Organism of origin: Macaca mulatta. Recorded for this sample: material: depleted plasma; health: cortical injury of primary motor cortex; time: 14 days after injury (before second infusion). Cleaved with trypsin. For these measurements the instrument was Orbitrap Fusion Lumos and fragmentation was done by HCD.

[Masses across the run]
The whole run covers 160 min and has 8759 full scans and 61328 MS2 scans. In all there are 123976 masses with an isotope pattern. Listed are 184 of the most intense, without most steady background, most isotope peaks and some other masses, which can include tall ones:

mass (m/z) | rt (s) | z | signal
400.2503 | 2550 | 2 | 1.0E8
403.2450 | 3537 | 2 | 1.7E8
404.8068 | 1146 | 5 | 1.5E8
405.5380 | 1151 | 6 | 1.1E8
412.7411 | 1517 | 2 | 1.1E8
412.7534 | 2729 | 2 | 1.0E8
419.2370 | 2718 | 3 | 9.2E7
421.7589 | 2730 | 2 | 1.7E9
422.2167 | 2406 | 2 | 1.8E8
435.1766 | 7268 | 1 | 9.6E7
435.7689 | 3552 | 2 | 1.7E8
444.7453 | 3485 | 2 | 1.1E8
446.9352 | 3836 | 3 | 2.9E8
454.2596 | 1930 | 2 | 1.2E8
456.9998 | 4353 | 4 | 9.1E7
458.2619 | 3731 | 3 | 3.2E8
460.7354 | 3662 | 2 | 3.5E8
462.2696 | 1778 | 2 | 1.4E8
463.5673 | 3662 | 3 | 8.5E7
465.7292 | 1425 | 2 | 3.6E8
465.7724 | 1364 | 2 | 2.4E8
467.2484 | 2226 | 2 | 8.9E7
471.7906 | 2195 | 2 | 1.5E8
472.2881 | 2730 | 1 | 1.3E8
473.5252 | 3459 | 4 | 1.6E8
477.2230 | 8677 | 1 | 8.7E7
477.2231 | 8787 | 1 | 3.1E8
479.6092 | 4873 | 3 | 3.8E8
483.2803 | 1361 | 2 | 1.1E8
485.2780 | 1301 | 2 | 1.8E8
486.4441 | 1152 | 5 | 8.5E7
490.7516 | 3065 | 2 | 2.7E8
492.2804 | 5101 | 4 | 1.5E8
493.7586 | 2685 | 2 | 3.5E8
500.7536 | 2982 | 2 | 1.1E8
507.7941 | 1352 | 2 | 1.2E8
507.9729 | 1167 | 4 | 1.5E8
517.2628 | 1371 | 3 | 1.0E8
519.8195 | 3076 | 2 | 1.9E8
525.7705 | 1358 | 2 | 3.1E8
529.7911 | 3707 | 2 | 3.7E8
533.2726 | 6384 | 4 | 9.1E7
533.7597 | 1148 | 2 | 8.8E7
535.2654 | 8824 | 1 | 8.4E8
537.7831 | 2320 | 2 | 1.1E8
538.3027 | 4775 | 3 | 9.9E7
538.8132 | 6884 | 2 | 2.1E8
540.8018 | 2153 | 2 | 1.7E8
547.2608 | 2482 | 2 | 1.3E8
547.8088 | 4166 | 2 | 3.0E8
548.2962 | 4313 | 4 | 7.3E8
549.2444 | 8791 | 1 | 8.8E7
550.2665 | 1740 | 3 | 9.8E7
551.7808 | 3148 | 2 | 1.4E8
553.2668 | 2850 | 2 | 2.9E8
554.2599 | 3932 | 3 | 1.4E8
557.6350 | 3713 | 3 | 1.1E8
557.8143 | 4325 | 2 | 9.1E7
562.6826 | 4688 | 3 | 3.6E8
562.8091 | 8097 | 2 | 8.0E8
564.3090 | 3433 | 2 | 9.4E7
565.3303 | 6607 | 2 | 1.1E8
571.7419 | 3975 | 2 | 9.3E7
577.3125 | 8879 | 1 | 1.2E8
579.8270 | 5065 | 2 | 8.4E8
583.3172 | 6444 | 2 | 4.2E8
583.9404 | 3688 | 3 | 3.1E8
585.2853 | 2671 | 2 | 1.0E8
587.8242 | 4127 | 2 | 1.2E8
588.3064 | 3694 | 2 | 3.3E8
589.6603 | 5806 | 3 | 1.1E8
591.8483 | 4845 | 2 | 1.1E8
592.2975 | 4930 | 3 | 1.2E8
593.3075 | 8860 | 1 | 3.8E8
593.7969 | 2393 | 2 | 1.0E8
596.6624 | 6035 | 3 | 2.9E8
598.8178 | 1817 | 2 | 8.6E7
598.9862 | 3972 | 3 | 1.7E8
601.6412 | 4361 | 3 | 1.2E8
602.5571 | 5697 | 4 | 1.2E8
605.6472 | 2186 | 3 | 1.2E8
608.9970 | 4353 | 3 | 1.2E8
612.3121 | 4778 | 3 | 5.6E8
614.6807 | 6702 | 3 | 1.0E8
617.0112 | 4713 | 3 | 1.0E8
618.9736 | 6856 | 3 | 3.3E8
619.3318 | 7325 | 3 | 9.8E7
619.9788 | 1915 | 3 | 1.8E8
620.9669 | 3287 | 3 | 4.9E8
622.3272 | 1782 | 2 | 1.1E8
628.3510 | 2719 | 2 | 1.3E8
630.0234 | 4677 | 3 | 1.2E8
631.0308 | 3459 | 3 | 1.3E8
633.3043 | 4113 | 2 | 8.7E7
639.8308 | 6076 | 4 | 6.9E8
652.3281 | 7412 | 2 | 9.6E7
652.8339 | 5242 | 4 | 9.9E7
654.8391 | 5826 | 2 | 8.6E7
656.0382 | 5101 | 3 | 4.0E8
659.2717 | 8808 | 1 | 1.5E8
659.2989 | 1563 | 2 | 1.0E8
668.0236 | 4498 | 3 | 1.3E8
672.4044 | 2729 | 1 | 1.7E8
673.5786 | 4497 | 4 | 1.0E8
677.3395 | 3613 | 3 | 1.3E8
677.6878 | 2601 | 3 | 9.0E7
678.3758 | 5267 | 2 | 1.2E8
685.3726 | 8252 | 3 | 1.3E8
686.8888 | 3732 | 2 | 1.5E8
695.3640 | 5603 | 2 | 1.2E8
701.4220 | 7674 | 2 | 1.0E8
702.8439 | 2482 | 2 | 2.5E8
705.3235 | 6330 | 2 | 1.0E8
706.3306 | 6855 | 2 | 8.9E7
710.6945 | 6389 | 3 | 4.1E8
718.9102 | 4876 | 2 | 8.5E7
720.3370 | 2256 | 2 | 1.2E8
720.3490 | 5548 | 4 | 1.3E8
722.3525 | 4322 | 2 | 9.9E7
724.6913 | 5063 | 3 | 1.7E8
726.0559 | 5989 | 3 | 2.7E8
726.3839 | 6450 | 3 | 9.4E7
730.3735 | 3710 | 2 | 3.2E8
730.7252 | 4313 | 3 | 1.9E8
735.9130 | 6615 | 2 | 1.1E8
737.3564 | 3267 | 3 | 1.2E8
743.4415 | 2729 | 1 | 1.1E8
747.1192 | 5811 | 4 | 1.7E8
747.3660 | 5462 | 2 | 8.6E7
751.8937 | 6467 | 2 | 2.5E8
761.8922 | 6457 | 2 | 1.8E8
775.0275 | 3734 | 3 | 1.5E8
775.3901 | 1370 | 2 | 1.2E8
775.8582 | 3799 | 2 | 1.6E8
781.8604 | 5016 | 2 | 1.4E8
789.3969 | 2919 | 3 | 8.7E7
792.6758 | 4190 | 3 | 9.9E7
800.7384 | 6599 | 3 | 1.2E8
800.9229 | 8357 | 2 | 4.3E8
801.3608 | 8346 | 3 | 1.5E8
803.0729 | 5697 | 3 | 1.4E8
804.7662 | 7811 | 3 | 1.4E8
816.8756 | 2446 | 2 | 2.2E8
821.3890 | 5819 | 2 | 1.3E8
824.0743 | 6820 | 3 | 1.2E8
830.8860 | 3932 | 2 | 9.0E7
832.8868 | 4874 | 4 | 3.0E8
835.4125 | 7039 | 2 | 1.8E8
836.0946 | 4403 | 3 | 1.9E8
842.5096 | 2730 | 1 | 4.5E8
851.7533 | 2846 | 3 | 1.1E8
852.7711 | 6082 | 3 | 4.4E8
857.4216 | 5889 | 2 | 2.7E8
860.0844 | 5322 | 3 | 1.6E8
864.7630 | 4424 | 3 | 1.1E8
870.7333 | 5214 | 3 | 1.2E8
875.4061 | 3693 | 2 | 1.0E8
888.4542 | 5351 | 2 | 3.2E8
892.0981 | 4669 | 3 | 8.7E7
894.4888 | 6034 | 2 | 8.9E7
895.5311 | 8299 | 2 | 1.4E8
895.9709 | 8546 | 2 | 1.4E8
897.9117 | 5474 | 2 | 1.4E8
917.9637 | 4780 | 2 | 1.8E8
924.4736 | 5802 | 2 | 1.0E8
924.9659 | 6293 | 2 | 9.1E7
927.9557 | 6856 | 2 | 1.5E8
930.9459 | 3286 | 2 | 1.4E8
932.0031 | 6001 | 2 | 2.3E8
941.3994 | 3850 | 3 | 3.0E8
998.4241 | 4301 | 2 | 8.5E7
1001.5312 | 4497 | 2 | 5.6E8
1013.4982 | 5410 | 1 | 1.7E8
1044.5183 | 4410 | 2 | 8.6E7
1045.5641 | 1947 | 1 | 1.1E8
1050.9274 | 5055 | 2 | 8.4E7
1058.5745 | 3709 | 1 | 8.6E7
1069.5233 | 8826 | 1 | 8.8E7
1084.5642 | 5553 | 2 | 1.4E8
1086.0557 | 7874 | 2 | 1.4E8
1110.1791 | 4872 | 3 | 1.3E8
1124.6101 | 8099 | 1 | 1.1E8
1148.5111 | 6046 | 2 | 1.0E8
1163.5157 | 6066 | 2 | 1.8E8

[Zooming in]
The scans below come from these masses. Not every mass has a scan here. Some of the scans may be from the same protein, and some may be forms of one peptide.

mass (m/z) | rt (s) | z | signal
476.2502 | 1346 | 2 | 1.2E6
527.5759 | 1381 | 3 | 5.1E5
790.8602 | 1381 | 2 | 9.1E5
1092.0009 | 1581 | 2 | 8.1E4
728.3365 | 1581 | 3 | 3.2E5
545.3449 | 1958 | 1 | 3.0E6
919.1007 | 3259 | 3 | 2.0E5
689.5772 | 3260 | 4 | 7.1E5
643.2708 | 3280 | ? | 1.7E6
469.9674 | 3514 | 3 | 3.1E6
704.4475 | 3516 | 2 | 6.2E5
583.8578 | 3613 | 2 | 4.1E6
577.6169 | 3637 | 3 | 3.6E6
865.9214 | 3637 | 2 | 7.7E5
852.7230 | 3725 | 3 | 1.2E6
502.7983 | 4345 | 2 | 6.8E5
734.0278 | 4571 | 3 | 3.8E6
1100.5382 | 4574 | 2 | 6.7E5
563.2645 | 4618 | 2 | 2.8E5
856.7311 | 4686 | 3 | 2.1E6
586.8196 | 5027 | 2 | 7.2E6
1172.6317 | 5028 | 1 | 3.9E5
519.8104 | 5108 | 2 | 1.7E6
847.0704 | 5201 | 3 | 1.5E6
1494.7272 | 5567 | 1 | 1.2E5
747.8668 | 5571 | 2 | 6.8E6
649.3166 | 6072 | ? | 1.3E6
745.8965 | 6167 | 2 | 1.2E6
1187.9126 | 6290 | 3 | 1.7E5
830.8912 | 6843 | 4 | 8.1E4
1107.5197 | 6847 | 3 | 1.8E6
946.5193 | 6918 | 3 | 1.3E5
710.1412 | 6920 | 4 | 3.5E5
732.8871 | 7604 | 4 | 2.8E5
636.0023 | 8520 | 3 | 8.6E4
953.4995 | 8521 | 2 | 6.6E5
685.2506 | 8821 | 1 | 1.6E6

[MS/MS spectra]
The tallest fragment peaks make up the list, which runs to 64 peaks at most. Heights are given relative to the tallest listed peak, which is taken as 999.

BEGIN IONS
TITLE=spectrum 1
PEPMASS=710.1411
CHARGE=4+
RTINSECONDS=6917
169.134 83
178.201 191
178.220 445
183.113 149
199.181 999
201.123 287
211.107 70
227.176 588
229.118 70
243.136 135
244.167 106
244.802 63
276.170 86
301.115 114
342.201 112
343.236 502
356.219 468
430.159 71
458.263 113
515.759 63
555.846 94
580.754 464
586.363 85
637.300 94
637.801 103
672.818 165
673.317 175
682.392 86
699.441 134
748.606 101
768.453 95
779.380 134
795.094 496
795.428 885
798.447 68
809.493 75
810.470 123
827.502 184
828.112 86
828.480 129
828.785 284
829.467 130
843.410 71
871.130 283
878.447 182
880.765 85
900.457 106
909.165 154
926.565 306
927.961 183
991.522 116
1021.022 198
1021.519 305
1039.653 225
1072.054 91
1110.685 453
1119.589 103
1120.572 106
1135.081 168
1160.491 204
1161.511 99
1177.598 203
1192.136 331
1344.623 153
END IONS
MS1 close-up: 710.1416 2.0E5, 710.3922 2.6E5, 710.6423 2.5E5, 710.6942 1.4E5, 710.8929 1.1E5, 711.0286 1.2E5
Sequence: LLEVPEARTNFDNDIALVQLKDPVK (prob. 90%)
From: Complement C1s subcomponent (C1S, H9FZ52)
Peak annotations: 199.181 a2 | 201.123 internal EV-28 | 211.107 internal EV-18 | 227.176 b2 | 229.118 internal EV | 243.136 internal LE | 342.201 internal LEV | 343.236 y3 | 356.219 b3 | 458.263 y4 | 555.846 y10^2 | 586.363 y5 | 699.441 y6 | 795.094 y21^3 | 795.428 y21^3 13C | 809.493 y7-18 | 810.470 y7-17 | 827.502 y7 | 828.112 y22^3 | 871.130 y23^3 | 926.565 y8 | 1039.653 y9 | 1110.685 y10 | 1192.136 y21^2

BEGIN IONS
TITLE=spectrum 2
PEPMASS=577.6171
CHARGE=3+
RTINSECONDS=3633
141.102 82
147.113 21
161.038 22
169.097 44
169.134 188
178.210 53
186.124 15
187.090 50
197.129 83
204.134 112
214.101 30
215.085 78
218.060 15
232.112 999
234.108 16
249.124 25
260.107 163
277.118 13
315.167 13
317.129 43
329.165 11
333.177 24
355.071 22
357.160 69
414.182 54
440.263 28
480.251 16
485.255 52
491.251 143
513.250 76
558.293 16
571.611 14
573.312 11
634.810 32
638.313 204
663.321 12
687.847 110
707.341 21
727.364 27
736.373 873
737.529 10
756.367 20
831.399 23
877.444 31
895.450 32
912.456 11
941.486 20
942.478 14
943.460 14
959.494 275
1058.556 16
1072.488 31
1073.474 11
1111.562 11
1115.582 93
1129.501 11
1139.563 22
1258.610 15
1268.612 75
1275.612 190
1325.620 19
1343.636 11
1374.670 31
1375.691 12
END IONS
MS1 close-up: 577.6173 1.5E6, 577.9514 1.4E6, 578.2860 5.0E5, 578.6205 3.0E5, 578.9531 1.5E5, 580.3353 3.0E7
Sequence: C[Carbamidomethyl]VPVC[Carbamidomethyl]GVPREPFEGK (prob. 99%)
From: Complement C1s subcomponent (C1S, H9FZ52)
Peak annotations: 147.113 y1 | 169.134 internal VP-28 | 186.124 y2-18 | 197.129 internal VP | 204.134 y2 | 218.060 internal C[Carbamidomethyl]G | 232.112 a2 | 249.124 internal FE-28 | 260.107 b2 | 277.118 internal FE | 315.167 y3-18 | 317.129 internal VC[Carbamidomethyl]G | 329.165 a3 | 333.177 y3 | 357.160 b3 | 414.182 internal PVC[Carbamidomethyl]G | 480.251 y4 | 491.251 y13^3 | 513.250 b9^2 | 558.293 y10^2 | 571.611 precursor-18^3 | 638.313 y11^2 | 687.847 y12^2 | 727.364 y13-18^2 | 736.373 y13^2 | 756.367 internal PREPFE | 941.486 y8-18 | 942.478 y8-17 | 959.494 y8 | 1058.556 y9 | 1115.582 y10 | 1275.612 y11 | 1374.670 y12

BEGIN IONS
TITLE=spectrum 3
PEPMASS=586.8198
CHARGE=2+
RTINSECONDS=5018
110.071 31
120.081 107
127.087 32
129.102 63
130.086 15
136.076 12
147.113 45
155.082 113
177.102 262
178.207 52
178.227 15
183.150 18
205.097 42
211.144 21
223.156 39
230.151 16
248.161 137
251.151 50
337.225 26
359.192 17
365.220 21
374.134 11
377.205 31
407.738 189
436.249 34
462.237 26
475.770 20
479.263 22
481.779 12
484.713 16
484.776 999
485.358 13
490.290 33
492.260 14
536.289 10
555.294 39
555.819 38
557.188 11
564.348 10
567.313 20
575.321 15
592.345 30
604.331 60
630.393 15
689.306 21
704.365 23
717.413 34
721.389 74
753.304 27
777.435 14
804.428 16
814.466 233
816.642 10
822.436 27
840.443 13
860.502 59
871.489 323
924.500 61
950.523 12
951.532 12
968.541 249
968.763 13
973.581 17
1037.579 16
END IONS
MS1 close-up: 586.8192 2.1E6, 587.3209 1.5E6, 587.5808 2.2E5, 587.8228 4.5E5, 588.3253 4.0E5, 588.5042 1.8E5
Sequence: GFPGPLNIETK (prob. 99%)
From: Complement C1s subcomponent (C1S, H9FZ52)
Peak annotations: 120.081 imm(F) | 127.087 internal PG-28 | 129.102 y1-18 | 130.086 y1-17 | 147.113 y1 | 155.082 internal PG | 177.102 a2 | 183.150 internal PL-28 | 205.097 b2 | 211.144 internal PL | 230.151 y2-18 | 248.161 y2 | 359.192 y3-18 | 365.220 internal PGPL | 377.205 y3 | 407.738 y7^2 | 436.249 y8^2 | 475.770 y9-18^2 | 479.263 internal PGPLN | 484.776 y9^2 | 490.290 y4 | 567.313 internal PLNIE | 592.345 internal PGPLNI | 604.331 y5 | 717.413 y6 | 814.466 y7 | 871.489 y8 | 968.541 y9

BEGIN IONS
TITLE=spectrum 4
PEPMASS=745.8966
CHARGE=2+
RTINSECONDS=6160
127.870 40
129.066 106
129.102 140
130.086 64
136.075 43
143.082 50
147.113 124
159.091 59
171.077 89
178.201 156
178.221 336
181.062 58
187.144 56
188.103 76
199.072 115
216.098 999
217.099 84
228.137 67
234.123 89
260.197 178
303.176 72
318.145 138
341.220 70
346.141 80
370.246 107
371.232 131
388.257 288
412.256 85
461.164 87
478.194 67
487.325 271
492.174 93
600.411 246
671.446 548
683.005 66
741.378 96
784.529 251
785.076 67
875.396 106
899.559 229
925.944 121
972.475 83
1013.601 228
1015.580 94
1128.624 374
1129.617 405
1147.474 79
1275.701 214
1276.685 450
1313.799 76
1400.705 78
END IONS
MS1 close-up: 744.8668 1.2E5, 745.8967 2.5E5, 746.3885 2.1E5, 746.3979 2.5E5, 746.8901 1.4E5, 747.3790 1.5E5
Sequence: TNFDNDIALVQLK (prob. 99%)
From: Complement C1s subcomponent (C1S, H9FZ52)
Peak annotations: 129.102 y1-18 | 130.086 y1-17 | 147.113 y1 | 188.103 a2 | 199.072 b2-17 | 216.098 b2 | 217.099 b2 13C | 228.137 internal VQ | 260.197 y2 | 341.220 internal LVQ | 346.141 b3-17 | 370.246 y3-18 | 371.232 y3-17 | 388.257 y3 | 412.256 internal ALVQ | 461.164 b4-17 | 478.194 b4 | 487.325 y4 | 492.174 internal FDND | 600.411 y5 | 671.446 y6 | 784.529 y7 | 899.559 y8 | 1013.601 y9 | 1128.624 y10 | 1275.701 y11

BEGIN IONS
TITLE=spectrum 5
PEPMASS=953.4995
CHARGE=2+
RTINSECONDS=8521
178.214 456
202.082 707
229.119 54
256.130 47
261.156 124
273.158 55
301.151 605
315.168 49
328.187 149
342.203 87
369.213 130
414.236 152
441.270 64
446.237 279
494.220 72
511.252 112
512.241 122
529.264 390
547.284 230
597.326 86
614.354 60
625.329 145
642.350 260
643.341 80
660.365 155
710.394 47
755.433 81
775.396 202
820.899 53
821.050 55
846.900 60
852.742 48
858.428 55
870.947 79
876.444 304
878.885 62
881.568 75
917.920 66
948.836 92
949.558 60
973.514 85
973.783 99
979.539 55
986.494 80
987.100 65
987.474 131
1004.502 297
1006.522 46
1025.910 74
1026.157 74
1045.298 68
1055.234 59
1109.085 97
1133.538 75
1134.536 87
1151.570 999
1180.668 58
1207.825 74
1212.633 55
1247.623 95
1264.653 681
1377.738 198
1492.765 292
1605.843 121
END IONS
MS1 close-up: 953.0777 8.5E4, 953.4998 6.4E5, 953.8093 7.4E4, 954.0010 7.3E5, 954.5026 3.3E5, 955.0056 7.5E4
Sequence: SNVLDIIFQTDLTGQNK (prob. 99%)
From: Complement C1s subcomponent (C1S, H9FZ52)
Peak annotations: 202.082 b2 | 229.119 internal LD | 261.156 y2 | 273.158 a3 | 301.151 b3 | 328.187 internal VLD | 342.203 internal LDI | 414.236 b4 | 441.270 internal VLDI | 446.237 y4 | 511.252 b5-18 | 529.264 b5 | 547.284 y5 | 614.354 a6 | 642.350 b6 | 643.341 y6-17 | 660.365 y6 | 755.433 b7 | 775.396 y7 | 858.428 y8-18 | 876.444 y8 | 986.494 y9-18 | 987.474 y9-17 | 1004.502 y9 | 1134.536 y10-17 | 1151.570 y10 | 1247.623 y11-17 | 1264.653 y11 | 1377.738 y12 | 1492.765 y13 | 1605.843 y14

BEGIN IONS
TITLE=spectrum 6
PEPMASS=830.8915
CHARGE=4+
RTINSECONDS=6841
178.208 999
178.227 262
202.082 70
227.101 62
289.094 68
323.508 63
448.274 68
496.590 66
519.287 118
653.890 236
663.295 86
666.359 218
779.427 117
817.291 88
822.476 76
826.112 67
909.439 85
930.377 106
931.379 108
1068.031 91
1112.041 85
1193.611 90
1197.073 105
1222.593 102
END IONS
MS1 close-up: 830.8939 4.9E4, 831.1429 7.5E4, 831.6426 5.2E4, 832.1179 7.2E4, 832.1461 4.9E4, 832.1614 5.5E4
Sequence: C[Carbamidomethyl]QPVDC[Carbamidomethyl]GIPESIENGKVEDPESTLFGSVTR (prob. 60%)
From: Complement C1s subcomponent (C1S, H9FZ52), if the peptide is right
Peak annotations: 289.094 b2 | 519.287 y5 | 666.359 y6 | 779.427 y7 | 817.291 b7 | 909.439 y17-18^2 | 930.377 b8 | 931.379 b8 13C | 1193.611 y11

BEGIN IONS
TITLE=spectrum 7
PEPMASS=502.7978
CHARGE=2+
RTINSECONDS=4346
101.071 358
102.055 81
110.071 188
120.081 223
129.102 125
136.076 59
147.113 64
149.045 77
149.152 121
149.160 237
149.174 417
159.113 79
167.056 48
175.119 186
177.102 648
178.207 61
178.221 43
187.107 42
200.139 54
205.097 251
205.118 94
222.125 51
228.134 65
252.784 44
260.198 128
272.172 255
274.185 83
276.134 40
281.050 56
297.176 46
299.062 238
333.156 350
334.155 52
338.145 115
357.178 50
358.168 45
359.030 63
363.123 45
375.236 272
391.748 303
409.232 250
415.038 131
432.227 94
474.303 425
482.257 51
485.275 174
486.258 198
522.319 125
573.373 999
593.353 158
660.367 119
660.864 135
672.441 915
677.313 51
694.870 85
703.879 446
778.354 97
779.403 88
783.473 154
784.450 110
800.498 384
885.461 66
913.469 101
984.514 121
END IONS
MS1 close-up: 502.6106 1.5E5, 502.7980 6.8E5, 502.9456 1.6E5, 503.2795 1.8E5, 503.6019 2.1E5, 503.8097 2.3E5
Sequence: GFQVVVTVR (prob. 99%)
From: Complement C1s subcomponent (C1S, H9FZ52)
Peak annotations: 101.071 imm(Q) | 120.081 imm(F) | 175.119 y1 | 177.102 a2 | 200.139 internal QV-28 | 205.097 b2 | 228.134 internal QV | 274.185 y2 | 276.134 internal FQ | 333.156 b3 | 375.236 y3 | 391.748 y7-18^2 | 432.227 b4 | 474.303 y4 | 573.373 y5 | 672.441 y6 | 783.473 y7-17 | 800.498 y7

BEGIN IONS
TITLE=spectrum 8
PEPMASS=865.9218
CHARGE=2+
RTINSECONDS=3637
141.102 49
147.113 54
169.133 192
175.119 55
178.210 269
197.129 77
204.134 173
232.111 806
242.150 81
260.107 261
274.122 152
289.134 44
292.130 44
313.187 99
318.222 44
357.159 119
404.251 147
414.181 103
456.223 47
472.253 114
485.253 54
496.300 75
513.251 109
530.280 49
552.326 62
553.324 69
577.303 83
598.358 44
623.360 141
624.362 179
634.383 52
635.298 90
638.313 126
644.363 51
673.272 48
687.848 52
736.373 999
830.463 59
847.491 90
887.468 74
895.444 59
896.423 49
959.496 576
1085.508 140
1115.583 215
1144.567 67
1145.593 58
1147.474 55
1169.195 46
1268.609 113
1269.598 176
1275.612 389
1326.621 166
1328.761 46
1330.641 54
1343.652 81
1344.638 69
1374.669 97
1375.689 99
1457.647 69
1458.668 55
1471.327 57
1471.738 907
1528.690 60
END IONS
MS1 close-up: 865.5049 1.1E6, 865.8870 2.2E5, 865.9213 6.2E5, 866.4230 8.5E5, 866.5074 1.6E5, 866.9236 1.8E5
Same neutral mass as scan 2, in a different charge state and at about the same time. Shared peaks include scan 2's y2, y8, y10, y11, y11^2, y12, y12^2 and y13^2.
Sequence: C[Carbamidomethyl]VPVC[Carbamidomethyl]GVPREPFEGK (prob. 99%)
From: Complement C1s subcomponent (C1S, H9FZ52)
Peak annotations: 147.113 y1 | 169.133 internal VP-28 | 197.129 internal VP | 204.134 y2 | 232.111 a2 | 260.107 b2 | 357.159 b3 | 414.181 internal PVC[Carbamidomethyl]G | 456.223 b4 | 513.251 b9^2 | 577.303 y5 | 638.313 y11^2 | 673.272 b6 | 687.848 y12^2 | 736.373 y13^2 | 959.496 y8 | 1115.583 y10 | 1275.612 y11 | 1374.669 y12 | 1471.738 y13

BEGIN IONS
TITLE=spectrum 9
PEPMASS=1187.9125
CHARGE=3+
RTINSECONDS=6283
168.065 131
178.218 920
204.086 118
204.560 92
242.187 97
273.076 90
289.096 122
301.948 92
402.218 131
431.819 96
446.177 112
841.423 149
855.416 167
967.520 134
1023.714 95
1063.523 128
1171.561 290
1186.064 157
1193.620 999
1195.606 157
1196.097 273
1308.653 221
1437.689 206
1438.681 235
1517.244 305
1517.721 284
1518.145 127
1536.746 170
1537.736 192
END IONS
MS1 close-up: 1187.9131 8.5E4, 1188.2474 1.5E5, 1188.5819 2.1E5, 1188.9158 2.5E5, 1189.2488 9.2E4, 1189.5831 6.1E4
Sequence: LKC[Carbamidomethyl]QPVDC[Carbamidomethyl]GIPESIENGKVEDPESTLFGSVTR (prob. 90%)
From: Complement C1s subcomponent (C1S, H9FZ52)
Peak annotations: 242.187 b2 | 289.096 internal C[Carbamidomethyl]Q | 402.218 b3 | 841.423 b7 | 967.520 y9 | 1171.561 b10 | 1193.620 y11 | 1196.097 y22^2 | 1308.653 y12 | 1437.689 y13 | 1438.681 y13 13C | 1536.746 y14 | 1537.736 y14 13C

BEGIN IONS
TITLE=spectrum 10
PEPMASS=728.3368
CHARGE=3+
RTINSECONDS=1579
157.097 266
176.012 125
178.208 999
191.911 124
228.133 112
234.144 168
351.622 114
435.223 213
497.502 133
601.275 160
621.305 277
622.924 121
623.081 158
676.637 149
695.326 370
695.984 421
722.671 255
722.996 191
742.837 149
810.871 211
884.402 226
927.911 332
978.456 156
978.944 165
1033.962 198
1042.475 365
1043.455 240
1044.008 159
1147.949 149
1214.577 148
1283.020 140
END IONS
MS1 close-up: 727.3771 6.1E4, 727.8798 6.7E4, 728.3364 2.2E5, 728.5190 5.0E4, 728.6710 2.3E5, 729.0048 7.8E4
Sequence: VGATSFHSTC[Carbamidomethyl]QSNGKWSNSK (prob. 90%)
From: Complement C1s subcomponent (C1S, H9FZ52)
Peak annotations: 157.097 b2 | 228.133 b3 | 234.144 y2 | 435.223 y4 | 621.305 y5 | 722.671 precursor-17^3 | 810.871 y14^2 | 884.402 y15^2 | 927.911 y16^2 | 978.456 y17^2 | 1033.962 y19-17^2 | 1042.475 y19^2

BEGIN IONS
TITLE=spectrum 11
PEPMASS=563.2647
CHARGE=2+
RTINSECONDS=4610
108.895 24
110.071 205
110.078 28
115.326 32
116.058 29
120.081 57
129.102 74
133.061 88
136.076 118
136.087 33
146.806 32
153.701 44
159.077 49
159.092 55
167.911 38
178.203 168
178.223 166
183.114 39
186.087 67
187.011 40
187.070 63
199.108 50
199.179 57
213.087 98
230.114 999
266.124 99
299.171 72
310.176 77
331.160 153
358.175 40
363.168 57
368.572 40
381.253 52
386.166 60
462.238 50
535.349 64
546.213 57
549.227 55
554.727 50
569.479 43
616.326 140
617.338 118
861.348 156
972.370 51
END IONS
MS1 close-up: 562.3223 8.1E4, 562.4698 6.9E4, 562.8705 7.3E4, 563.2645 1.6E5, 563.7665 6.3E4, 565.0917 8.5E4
Sequence: ADAGAYVFTPN (prob. 99%)
From: Complement C1s subcomponent (C1S, H9FZ52)
Peak annotations: 120.081 imm(F) | 133.061 y1 | 136.076 imm(Y) | 159.077 a2 | 187.070 b2 | 199.108 internal TP | 213.087 y2-17 | 230.114 y2 | 331.160 y3 | 363.168 internal AGAY | 386.166 b5 | 549.227 b6

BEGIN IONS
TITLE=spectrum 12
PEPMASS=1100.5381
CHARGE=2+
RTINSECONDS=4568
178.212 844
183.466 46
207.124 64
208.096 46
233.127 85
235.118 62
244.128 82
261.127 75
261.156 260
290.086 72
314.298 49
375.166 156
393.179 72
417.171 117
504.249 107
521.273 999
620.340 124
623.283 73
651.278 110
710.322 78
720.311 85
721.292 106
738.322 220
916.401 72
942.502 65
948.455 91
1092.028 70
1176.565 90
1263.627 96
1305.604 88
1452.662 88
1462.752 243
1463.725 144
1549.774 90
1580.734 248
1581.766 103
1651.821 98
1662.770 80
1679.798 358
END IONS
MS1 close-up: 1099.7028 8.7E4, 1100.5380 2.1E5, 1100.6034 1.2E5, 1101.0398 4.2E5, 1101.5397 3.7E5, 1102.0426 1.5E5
Sequence: TSNNPHSPIVEEFQVPYNK (prob. 99%)
From: Complement C1s subcomponent (C1S, H9FZ52)
Peak annotations: 207.124 internal PH-28 | 235.118 internal PH | 244.128 y2-17 | 261.156 y2 | 375.166 internal PYN | 417.171 b4 | 504.249 y4-17 | 521.273 y4 | 620.340 y5 | 651.278 b6 | 710.322 a7 | 720.311 b7-18 | 721.292 b7-17 | 738.322 b7 | 948.455 b9 | 1092.028 precursor-17^2 | 1176.565 b11 | 1305.604 b12 | 1452.662 b13 | 1462.752 y12 | 1549.774 y13 | 1580.734 b14 | 1662.770 b15-17 | 1679.798 b15

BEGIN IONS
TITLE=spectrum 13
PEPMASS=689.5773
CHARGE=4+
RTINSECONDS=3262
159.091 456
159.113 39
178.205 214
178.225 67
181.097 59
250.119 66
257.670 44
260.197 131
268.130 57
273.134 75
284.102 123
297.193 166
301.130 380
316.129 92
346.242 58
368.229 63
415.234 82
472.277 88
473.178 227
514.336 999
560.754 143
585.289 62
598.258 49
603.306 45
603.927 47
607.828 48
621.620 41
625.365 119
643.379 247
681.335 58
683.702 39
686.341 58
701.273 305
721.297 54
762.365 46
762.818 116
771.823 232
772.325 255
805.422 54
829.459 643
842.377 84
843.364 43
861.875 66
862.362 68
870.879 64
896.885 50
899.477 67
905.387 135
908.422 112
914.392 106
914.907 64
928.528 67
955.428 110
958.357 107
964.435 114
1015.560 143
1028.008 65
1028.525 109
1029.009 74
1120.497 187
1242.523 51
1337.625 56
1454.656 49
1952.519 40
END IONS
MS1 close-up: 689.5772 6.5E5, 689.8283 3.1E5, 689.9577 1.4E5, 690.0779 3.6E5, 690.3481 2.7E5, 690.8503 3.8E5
Sequence: YHGDPMPC[Carbamidomethyl]PKEETPTSVWEPAKAK (prob. 99%)
From: Complement C1s subcomponent (C1S, H9FZ52)
Peak annotations: 159.091 imm(W) | 257.670 y5^2 | 273.134 a2 | 297.193 internal PAK | 301.130 b2 | 316.129 internal WE | 346.242 y3 | 368.229 internal PAKA | 415.234 y7^2 | 473.178 b4 | 514.336 y5 | 585.289 internal PKEET | 625.365 y6-18 | 643.379 y6 | 701.273 b6 | 721.297 b12^2 | 762.818 b13-18^2 | 771.823 b13^2 | 772.325 b13^2 13C | 829.459 y7 | 861.875 b15-18^2 | 862.362 b15-17^2 | 870.879 b15^2 | 899.477 y16^2 | 905.387 b16-18^2 | 914.392 b16^2 | 928.528 y8 | 958.357 b8 | 1015.560 y9 | 1028.008 y18^2

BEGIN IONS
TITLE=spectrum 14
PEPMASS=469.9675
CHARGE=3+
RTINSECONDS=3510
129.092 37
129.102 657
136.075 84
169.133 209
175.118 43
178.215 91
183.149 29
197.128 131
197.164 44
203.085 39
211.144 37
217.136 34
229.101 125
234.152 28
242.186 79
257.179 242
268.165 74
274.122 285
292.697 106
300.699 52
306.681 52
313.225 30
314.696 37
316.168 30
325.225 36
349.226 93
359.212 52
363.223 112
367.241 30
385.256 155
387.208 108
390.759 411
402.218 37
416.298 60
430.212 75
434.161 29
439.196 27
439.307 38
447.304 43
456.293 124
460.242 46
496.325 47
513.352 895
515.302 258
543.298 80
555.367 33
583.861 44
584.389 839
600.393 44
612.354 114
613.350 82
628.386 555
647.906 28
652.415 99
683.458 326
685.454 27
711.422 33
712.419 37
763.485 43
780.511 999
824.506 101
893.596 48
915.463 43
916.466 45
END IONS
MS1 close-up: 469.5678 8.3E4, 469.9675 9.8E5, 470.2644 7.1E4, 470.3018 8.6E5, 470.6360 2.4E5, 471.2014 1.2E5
Sequence: LKAAMLPVAPLRK (prob. 99%)
From: Complement C1s subcomponent (C1S, H9FZ52)
Peak annotations: 129.102 y1-18 | 169.133 internal PV-28 | 183.149 internal LP-28 | 197.128 internal PV | 203.085 internal AM | 211.144 internal LP | 242.186 b2 | 257.179 y4^2 | 268.165 internal PVA | 274.122 internal AAM | 292.697 y5^2 | 313.225 b3 | 314.696 b6^2 | 316.168 internal AML | 363.223 b7^2 | 387.208 internal AAML | 390.759 y7^2 | 402.218 internal KAAM | 416.298 y3 | 447.304 y8^2 | 496.325 y4-17 | 513.352 y4 | 515.302 b5 | 583.861 y11^2 | 584.389 y5 | 600.393 a6 | 628.386 b6 | 647.906 y12^2 | 683.458 y6 | 763.485 y7-17 | 780.511 y7 | 824.506 b8 | 893.596 y8

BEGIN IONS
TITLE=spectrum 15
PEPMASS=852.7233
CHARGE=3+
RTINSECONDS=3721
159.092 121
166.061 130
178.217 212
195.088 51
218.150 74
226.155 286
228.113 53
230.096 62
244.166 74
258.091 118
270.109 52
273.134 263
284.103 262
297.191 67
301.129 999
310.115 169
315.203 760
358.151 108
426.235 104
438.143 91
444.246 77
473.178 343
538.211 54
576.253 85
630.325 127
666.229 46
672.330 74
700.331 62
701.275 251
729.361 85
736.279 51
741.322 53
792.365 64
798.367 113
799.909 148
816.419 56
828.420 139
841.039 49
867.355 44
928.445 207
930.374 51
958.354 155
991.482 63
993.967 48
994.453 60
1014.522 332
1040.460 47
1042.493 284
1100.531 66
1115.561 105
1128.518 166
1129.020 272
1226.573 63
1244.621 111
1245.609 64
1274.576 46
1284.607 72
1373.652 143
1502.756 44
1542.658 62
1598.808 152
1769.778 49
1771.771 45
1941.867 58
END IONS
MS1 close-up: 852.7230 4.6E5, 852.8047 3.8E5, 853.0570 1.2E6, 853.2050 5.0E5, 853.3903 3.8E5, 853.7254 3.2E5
Compared with scan 13, the neutral mass is about 199.13 Da lighter. The peaks in common include scan 13's b2, b4, b6 and b8. Moved by the same mass, divided by the ion's charge: scan 13's y5 to 315.203 (y3 here), y6 to 444.246 (y4 here), y7 to 630.325 (y5 here), y9 to 816.419 (y7 here), y16^2 to 799.909 (y14^2 here).
Sequence: YHGDPMPC[Carbamidomethyl]PKEETPTSVWEPAK (prob. 99%)
From: Complement C1s subcomponent (C1S, H9FZ52)
Peak annotations: 159.092 imm(W) | 195.088 internal HG | 218.150 y2 | 226.155 internal PK | 230.096 internal PC[Carbamidomethyl]-28 | 258.091 internal PC[Carbamidomethyl] | 270.109 internal GDP | 273.134 a2 | 297.191 y3-18 | 301.129 b2 | 310.115 internal HGD | 315.203 y3 | 358.151 b3 | 426.235 y4-18 | 444.246 y4 | 473.178 b4 | 630.325 y5 | 700.331 internal PTSVWE | 701.275 b6 | 741.322 internal PC[Carbamidomethyl]PKEE | 798.367 y21^3 | 799.909 y14^2 | 816.419 y7 | 928.445 y16^2 | 958.354 b8 | 993.967 y17^2 | 1014.522 y9 | 1042.493 y18^2 | 1115.561 y10 | 1128.518 y20^2 | 1129.020 y20^2 13C | 1244.621 y11 | 1373.652 y12 | 1598.808 y14

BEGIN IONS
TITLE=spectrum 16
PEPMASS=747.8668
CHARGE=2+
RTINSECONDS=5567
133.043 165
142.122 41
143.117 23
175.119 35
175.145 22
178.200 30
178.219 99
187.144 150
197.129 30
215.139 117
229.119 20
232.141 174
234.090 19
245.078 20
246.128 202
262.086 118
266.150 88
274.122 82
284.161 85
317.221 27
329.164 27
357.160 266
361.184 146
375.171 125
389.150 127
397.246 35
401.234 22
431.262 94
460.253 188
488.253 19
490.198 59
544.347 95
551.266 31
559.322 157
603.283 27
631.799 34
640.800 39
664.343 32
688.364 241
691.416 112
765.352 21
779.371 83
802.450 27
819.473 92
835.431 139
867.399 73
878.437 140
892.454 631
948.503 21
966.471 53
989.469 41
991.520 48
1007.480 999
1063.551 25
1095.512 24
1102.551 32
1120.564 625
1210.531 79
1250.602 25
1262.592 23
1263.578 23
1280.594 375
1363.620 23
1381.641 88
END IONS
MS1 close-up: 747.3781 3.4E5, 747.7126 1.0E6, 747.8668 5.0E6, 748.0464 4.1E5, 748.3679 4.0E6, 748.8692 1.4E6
Sequence: ITC[Carbamidomethyl]LDGFEVVEGR (prob. 99%)
From: Complement C1s subcomponent (C1S, H9FZ52)
Peak annotations: 133.043 imm(C(cam)) | 175.119 y1 | 187.144 a2 | 197.129 b2-18 | 215.139 b2 | 229.119 internal LD | 232.141 y2 | 234.090 internal TC[Carbamidomethyl]-28 | 246.128 internal C[Carbamidomethyl]L-28 | 262.086 internal TC[Carbamidomethyl] | 274.122 internal C[Carbamidomethyl]L | 357.160 b3-18 | 361.184 y3 | 375.171 b3 | 389.150 internal C[Carbamidomethyl]LD | 460.253 y4 | 488.253 b4 | 490.198 internal TC[Carbamidomethyl]LD | 559.322 y5 | 603.283 b5 | 631.799 y11-18^2 | 640.800 y11^2 | 688.364 y6 | 835.431 y7 | 892.454 y8 | 989.469 y9-18 | 1007.480 y9 | 1102.551 y10-18 | 1120.564 y10 | 1262.592 y11-18 | 1280.594 y11 | 1363.620 y12-18 | 1381.641 y12
Probably mixed in: GLIDEVNQDFTSR, 2+, precursor 747.37. Ions: 867.399 y7 | 966.471 y8 | 1095.512 y9 | 1210.531 y10

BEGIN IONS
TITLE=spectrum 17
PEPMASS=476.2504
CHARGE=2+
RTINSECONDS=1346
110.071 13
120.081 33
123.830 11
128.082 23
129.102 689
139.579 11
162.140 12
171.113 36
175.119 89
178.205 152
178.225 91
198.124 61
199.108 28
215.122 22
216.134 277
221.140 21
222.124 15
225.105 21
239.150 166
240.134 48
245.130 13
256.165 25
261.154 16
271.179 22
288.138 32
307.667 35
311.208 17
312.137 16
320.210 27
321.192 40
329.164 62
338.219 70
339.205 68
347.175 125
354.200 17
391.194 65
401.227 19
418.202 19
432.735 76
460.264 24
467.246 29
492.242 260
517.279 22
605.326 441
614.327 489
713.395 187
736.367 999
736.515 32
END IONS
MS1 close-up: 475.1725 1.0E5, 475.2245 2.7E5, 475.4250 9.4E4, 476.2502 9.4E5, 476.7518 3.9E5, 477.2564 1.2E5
Sequence: SKMLTSER (prob. 99%)
From: Complement C1s subcomponent (C1S, H9FZ52)
Peak annotations: 175.119 y1 | 198.124 b2-18 | 199.108 b2-17 | 216.134 b2 | 245.130 internal ML | 329.164 b3-18 | 347.175 b3 | 391.194 y3 | 432.735 y7^2 | 460.264 b4 | 467.246 precursor-18^2 | 492.242 y4 | 605.326 y5 | 736.367 y6

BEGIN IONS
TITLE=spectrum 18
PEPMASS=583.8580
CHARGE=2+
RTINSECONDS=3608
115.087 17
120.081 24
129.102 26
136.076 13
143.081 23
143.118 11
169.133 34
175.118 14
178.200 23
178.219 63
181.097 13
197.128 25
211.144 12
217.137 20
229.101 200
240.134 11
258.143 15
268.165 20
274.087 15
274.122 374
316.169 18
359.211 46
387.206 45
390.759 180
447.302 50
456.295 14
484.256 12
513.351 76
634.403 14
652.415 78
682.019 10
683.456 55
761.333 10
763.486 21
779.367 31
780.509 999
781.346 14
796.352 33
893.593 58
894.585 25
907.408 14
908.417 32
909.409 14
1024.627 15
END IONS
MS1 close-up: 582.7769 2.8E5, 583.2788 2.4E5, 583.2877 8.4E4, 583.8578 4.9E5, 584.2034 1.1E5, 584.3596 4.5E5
Against scan 14, the neutral mass is about 241.18 Da lighter. The peaks in common include scan 14's y4, y6, y7, y7^2, y8 and y8^2. Moved by the same mass: scan 14's b5 to 274.122 (b3 here), b6 to 387.206 (b4 here).
Sequence: AAMLPVAPLRK (prob. 99%)
From: Complement C1s subcomponent (C1S, H9FZ52)
Peak annotations: 115.087 a2 | 129.102 y1-18 | 143.081 b2 | 169.133 internal PV-28 | 197.128 internal PV | 211.144 internal LP | 268.165 internal PVA | 274.122 b3 | 316.169 internal AML | 359.211 a4 | 387.206 b4 | 390.759 y7^2 | 447.302 y8^2 | 484.256 b5 | 513.351 y4 | 634.403 internal PVAPLR | 683.456 y6 | 763.486 y7-17 | 780.509 y7 | 893.593 y8 | 1024.627 y9

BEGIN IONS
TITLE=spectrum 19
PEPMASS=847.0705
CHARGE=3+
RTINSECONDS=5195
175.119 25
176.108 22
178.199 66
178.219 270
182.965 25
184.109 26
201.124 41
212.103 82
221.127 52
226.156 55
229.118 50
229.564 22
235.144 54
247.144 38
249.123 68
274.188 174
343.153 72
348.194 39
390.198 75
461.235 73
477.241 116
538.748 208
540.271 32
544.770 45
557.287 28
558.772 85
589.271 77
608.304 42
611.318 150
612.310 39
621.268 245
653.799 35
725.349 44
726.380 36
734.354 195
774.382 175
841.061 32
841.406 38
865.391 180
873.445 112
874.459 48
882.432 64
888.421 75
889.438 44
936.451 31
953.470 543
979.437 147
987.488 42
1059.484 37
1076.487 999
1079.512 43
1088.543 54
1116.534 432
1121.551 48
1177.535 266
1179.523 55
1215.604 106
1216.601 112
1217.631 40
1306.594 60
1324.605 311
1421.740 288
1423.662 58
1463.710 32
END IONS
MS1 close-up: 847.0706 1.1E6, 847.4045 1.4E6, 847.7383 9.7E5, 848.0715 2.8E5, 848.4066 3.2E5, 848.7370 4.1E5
Sequence: VENPKADAGAYVFTPNMIC[Carbamidomethyl]AGGEK (prob. 99%)
From: Complement C1s subcomponent (C1S, H9FZ52)
Peak annotations: 184.109 internal NP-28 | 201.124 a2 | 212.103 internal NP | 221.127 internal FT-28 | 226.156 internal PK | 229.118 b2 | 247.144 internal VF | 249.123 internal FT | 348.194 internal VFT | 390.198 y4 | 461.235 y5 | 477.241 b10^2 | 538.748 y10^2 | 558.772 b11^2 | 589.271 y11^2 | 608.304 b12^2 | 621.268 y6 | 653.799 y12-18^2 | 734.354 y7 | 841.061 precursor-18^3 | 865.391 y8 | 882.432 b9 | 936.451 b10-17 | 953.470 b10 | 979.437 y9 | 1076.487 y10 | 1088.543 a11 | 1116.534 b11 | 1177.535 y11 | 1215.604 b12 | 1216.601 b12 13C | 1306.594 y12-18 | 1324.605 y12 | 1423.662 y13 | 1463.710 b14

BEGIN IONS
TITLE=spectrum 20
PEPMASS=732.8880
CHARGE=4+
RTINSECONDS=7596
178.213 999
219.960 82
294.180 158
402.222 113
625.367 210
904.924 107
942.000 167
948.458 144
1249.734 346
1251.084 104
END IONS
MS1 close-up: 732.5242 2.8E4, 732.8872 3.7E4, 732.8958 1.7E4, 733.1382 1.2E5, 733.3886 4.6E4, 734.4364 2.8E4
Sequence: TSNNPHSPIVEEFQVPYNKLQVIFK (prob. 60%)
From: Complement C1s subcomponent (C1S, H9FZ52), if the peptide is right
Peak annotations: 294.180 y2 | 625.367 y10^2 | 948.458 b9 | 1249.734 y10

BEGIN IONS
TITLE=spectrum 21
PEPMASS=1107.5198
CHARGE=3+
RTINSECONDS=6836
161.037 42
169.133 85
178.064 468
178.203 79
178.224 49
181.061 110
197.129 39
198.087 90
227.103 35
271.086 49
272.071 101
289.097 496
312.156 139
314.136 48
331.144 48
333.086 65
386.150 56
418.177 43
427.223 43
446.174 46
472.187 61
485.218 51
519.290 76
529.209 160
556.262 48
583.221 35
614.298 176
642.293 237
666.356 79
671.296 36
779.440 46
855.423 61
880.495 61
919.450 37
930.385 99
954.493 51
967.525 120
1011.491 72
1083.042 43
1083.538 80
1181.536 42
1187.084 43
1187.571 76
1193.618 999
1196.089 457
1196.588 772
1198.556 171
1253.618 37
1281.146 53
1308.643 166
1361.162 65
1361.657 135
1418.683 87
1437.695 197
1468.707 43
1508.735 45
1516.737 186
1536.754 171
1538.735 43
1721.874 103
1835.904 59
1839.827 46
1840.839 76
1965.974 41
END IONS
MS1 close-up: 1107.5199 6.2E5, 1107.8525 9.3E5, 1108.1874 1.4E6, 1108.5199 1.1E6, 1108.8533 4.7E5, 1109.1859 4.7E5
Compared with scan 9, this peptide measures about 241.18 Da lighter. The peaks in common include scan 9's y9, y11, y12, y13, y14 and y22^2. Shifted by that mass: scan 9's b10 to 930.385 (b8 here).
Sequence: C[Carbamidomethyl]QPVDC[Carbamidomethyl]GIPESIENGKVEDPESTLFGSVTR (prob. 99%)
From: Complement C1s subcomponent (C1S, H9FZ52)
Peak annotations: 169.133 internal PV-28 | 197.129 internal PV | 227.103 internal PE | 271.086 b2-18 | 272.071 b2-17 | 289.097 b2 | 312.156 internal PVD | 314.136 internal PES | 331.144 internal C[Carbamidomethyl]GI | 333.086 internal DC[Carbamidomethyl]G | 386.150 b3 | 427.223 internal IPES | 446.174 internal DC[Carbamidomethyl]GI | 472.187 internal PVDC[Carbamidomethyl] | 485.218 b4 | 519.290 y5 | 529.209 internal PVDC[Carbamidomethyl]G | 556.262 internal PESIE | 583.221 b5-17 | 642.293 internal PVDC[Carbamidomethyl]GI | 666.356 y6 | 779.440 y7 | 880.495 y8 | 930.385 b8 | 967.525 y9 | 1011.491 y28^3 | 1083.042 y20^2 | 1083.538 y20^2 13C | 1187.084 y22-18^2 | 1187.571 y22-17^2 | 1193.618 y11 | 1196.089 y22^2 | 1196.588 y22^2 13C | 1281.146 y24^2 | 1308.643 y12 | 1361.162 y25^2 | 1361.657 y25^2 13C | 1418.683 y26^2 | 1437.695 y13 | 1516.737 y28^2 | 1536.754 y14 | 1721.874 y16 | 1835.904 y17

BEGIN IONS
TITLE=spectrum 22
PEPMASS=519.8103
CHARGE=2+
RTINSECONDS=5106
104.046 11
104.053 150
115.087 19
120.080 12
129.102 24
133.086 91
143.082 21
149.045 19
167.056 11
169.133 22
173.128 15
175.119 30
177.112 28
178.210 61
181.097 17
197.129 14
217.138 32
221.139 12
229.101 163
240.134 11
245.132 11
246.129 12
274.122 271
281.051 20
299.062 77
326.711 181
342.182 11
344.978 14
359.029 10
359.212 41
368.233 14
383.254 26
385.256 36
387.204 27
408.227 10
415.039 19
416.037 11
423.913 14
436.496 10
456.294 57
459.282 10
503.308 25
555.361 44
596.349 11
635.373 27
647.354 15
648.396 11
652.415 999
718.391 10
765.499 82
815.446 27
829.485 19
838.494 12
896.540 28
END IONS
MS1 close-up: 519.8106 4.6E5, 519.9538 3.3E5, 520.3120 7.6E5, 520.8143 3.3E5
Relative to scan 18, the neutral mass is about 128.10 Da lighter. Shared peaks include scan 18's b2, b3 and b4. Shifted by that mass, divided by the ion's charge: scan 18's y4 to 385.256 (y3 here), y6 to 555.361 (y5 here), y7 to 652.415 (y6 here), y7^2 to 326.711 (y6^2 here), y8 to 765.499 (y7 here).
Sequence: AAMLPVAPLR (prob. 99%)
From: Complement C1s subcomponent (C1S, H9FZ52)
Peak annotations: 104.053 imm(M) | 115.087 a2 | 143.082 b2 | 169.133 internal PV-28 | 175.119 y1 | 197.129 internal PV | 217.138 internal ML-28 | 245.132 internal ML | 246.129 a3 | 274.122 b3 | 326.711 y6^2 | 342.182 internal MLP | 359.212 a4 | 368.233 y3-17 | 383.254 y7^2 | 385.256 y3 | 387.204 b4 | 456.294 y4 | 555.361 y5 | 652.415 y6 | 765.499 y7 | 896.540 y8

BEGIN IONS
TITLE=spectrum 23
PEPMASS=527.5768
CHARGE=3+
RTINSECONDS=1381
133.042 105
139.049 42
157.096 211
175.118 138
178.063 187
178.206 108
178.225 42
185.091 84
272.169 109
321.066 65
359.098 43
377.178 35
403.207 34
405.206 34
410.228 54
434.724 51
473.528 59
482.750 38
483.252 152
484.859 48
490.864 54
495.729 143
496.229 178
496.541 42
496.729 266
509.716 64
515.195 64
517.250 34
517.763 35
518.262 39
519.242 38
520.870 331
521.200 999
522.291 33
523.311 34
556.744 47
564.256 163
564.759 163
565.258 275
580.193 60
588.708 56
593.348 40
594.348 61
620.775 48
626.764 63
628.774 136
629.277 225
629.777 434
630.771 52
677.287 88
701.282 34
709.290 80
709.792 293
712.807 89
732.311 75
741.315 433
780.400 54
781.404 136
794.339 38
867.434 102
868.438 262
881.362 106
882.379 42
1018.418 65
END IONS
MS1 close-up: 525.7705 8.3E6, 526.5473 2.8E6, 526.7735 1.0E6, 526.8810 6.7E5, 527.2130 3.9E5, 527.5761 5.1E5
Sequence: VGATSFHSTC[Carbamidomethyl]QSNGK (prob. 99%)
From: Complement C1s subcomponent (C1S, H9FZ52)
Peak annotations: 133.042 imm(C(cam)) | 157.096 b2 | 405.206 y4 | 509.716 y9^2 | 626.764 y11^2 | 677.287 y12^2 | 709.290 b14-17^2 | 712.807 y13^2 | 732.311 y14-18^2 | 741.315 y14^2 | 794.339 y7 | 881.362 y8 | 1018.418 y9

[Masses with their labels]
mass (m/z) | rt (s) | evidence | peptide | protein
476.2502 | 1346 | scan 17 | SKMLTSER | C1S
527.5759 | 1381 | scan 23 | VGATSFHSTC[Carbamidomethyl]QSNGK | C1S
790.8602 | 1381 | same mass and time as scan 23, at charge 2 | VGATSFHSTC[Carbamidomethyl]QSNGK | C1S
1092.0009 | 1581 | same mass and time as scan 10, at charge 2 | VGATSFHSTC[Carbamidomethyl]QSNGKWSNSK | C1S
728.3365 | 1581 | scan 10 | VGATSFHSTC[Carbamidomethyl]QSNGKWSNSK | C1S
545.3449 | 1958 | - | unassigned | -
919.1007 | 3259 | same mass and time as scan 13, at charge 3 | YHGDPMPC[Carbamidomethyl]PKEETPTSVWEPAKAK | C1S
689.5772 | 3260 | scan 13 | YHGDPMPC[Carbamidomethyl]PKEETPTSVWEPAKAK | C1S
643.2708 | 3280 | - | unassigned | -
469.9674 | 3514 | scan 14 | LKAAMLPVAPLRK | C1S
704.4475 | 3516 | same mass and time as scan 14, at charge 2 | LKAAMLPVAPLRK | C1S
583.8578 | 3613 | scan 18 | AAMLPVAPLRK | C1S
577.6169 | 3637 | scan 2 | C[Carbamidomethyl]VPVC[Carbamidomethyl]GVPREPFEGK | C1S
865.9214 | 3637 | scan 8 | C[Carbamidomethyl]VPVC[Carbamidomethyl]GVPREPFEGK | C1S
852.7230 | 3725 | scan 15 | YHGDPMPC[Carbamidomethyl]PKEETPTSVWEPAK | C1S
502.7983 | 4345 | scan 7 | GFQVVVTVR | C1S
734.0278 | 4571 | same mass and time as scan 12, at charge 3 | TSNNPHSPIVEEFQVPYNK | C1S
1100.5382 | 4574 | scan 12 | TSNNPHSPIVEEFQVPYNK | C1S
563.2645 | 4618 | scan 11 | ADAGAYVFTPN | C1S
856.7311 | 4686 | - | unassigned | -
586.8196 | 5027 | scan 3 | GFPGPLNIETK | C1S
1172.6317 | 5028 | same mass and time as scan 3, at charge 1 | GFPGPLNIETK | C1S
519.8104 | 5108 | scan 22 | AAMLPVAPLR | C1S
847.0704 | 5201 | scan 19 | VENPKADAGAYVFTPNMIC[Carbamidomethyl]AGGEK | C1S
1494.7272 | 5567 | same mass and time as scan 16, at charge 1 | ITC[Carbamidomethyl]LDGFEVVEGR | C1S
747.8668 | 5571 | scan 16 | ITC[Carbamidomethyl]LDGFEVVEGR | C1S
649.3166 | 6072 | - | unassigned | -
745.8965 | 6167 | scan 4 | TNFDNDIALVQLK | C1S
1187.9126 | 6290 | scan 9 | LKC[Carbamidomethyl]QPVDC[Carbamidomethyl]GIPESIENGKVEDPESTLFGSVTR | C1S
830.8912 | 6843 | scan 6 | C[Carbamidomethyl]QPVDC[Carbamidomethyl]GIPESIENGKVEDPESTLFGSVTR (uncertain) | C1S, if the peptide is right
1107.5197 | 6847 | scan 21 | C[Carbamidomethyl]QPVDC[Carbamidomethyl]GIPESIENGKVEDPESTLFGSVTR | C1S
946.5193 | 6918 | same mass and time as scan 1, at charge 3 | LLEVPEARTNFDNDIALVQLKDPVK | C1S
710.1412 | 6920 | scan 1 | LLEVPEARTNFDNDIALVQLKDPVK | C1S
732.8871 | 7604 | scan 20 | TSNNPHSPIVEEFQVPYNKLQVIFK (uncertain) | C1S, if the peptide is right
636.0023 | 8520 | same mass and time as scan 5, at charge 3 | SNVLDIIFQTDLTGQNK | C1S
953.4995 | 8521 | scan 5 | SNVLDIIFQTDLTGQNK | C1S
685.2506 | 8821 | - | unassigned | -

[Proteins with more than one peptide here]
- Scans 1, 2, 3, 4, 5, 7, 8, 9, 10, 11, 12, 13, 14, 15, 16, 17, 18, 19, 21, 22 and 23: 20 peptides of Complement C1s subcomponent (C1S, H9FZ52). These scans cover residues 87-105, 211-219, 254-281, 287-310, 319-383, 421-435, 500-507, 516-540, 582-594 and 600-623 of its 688 residues. Scans 6 and 20 may belong here too.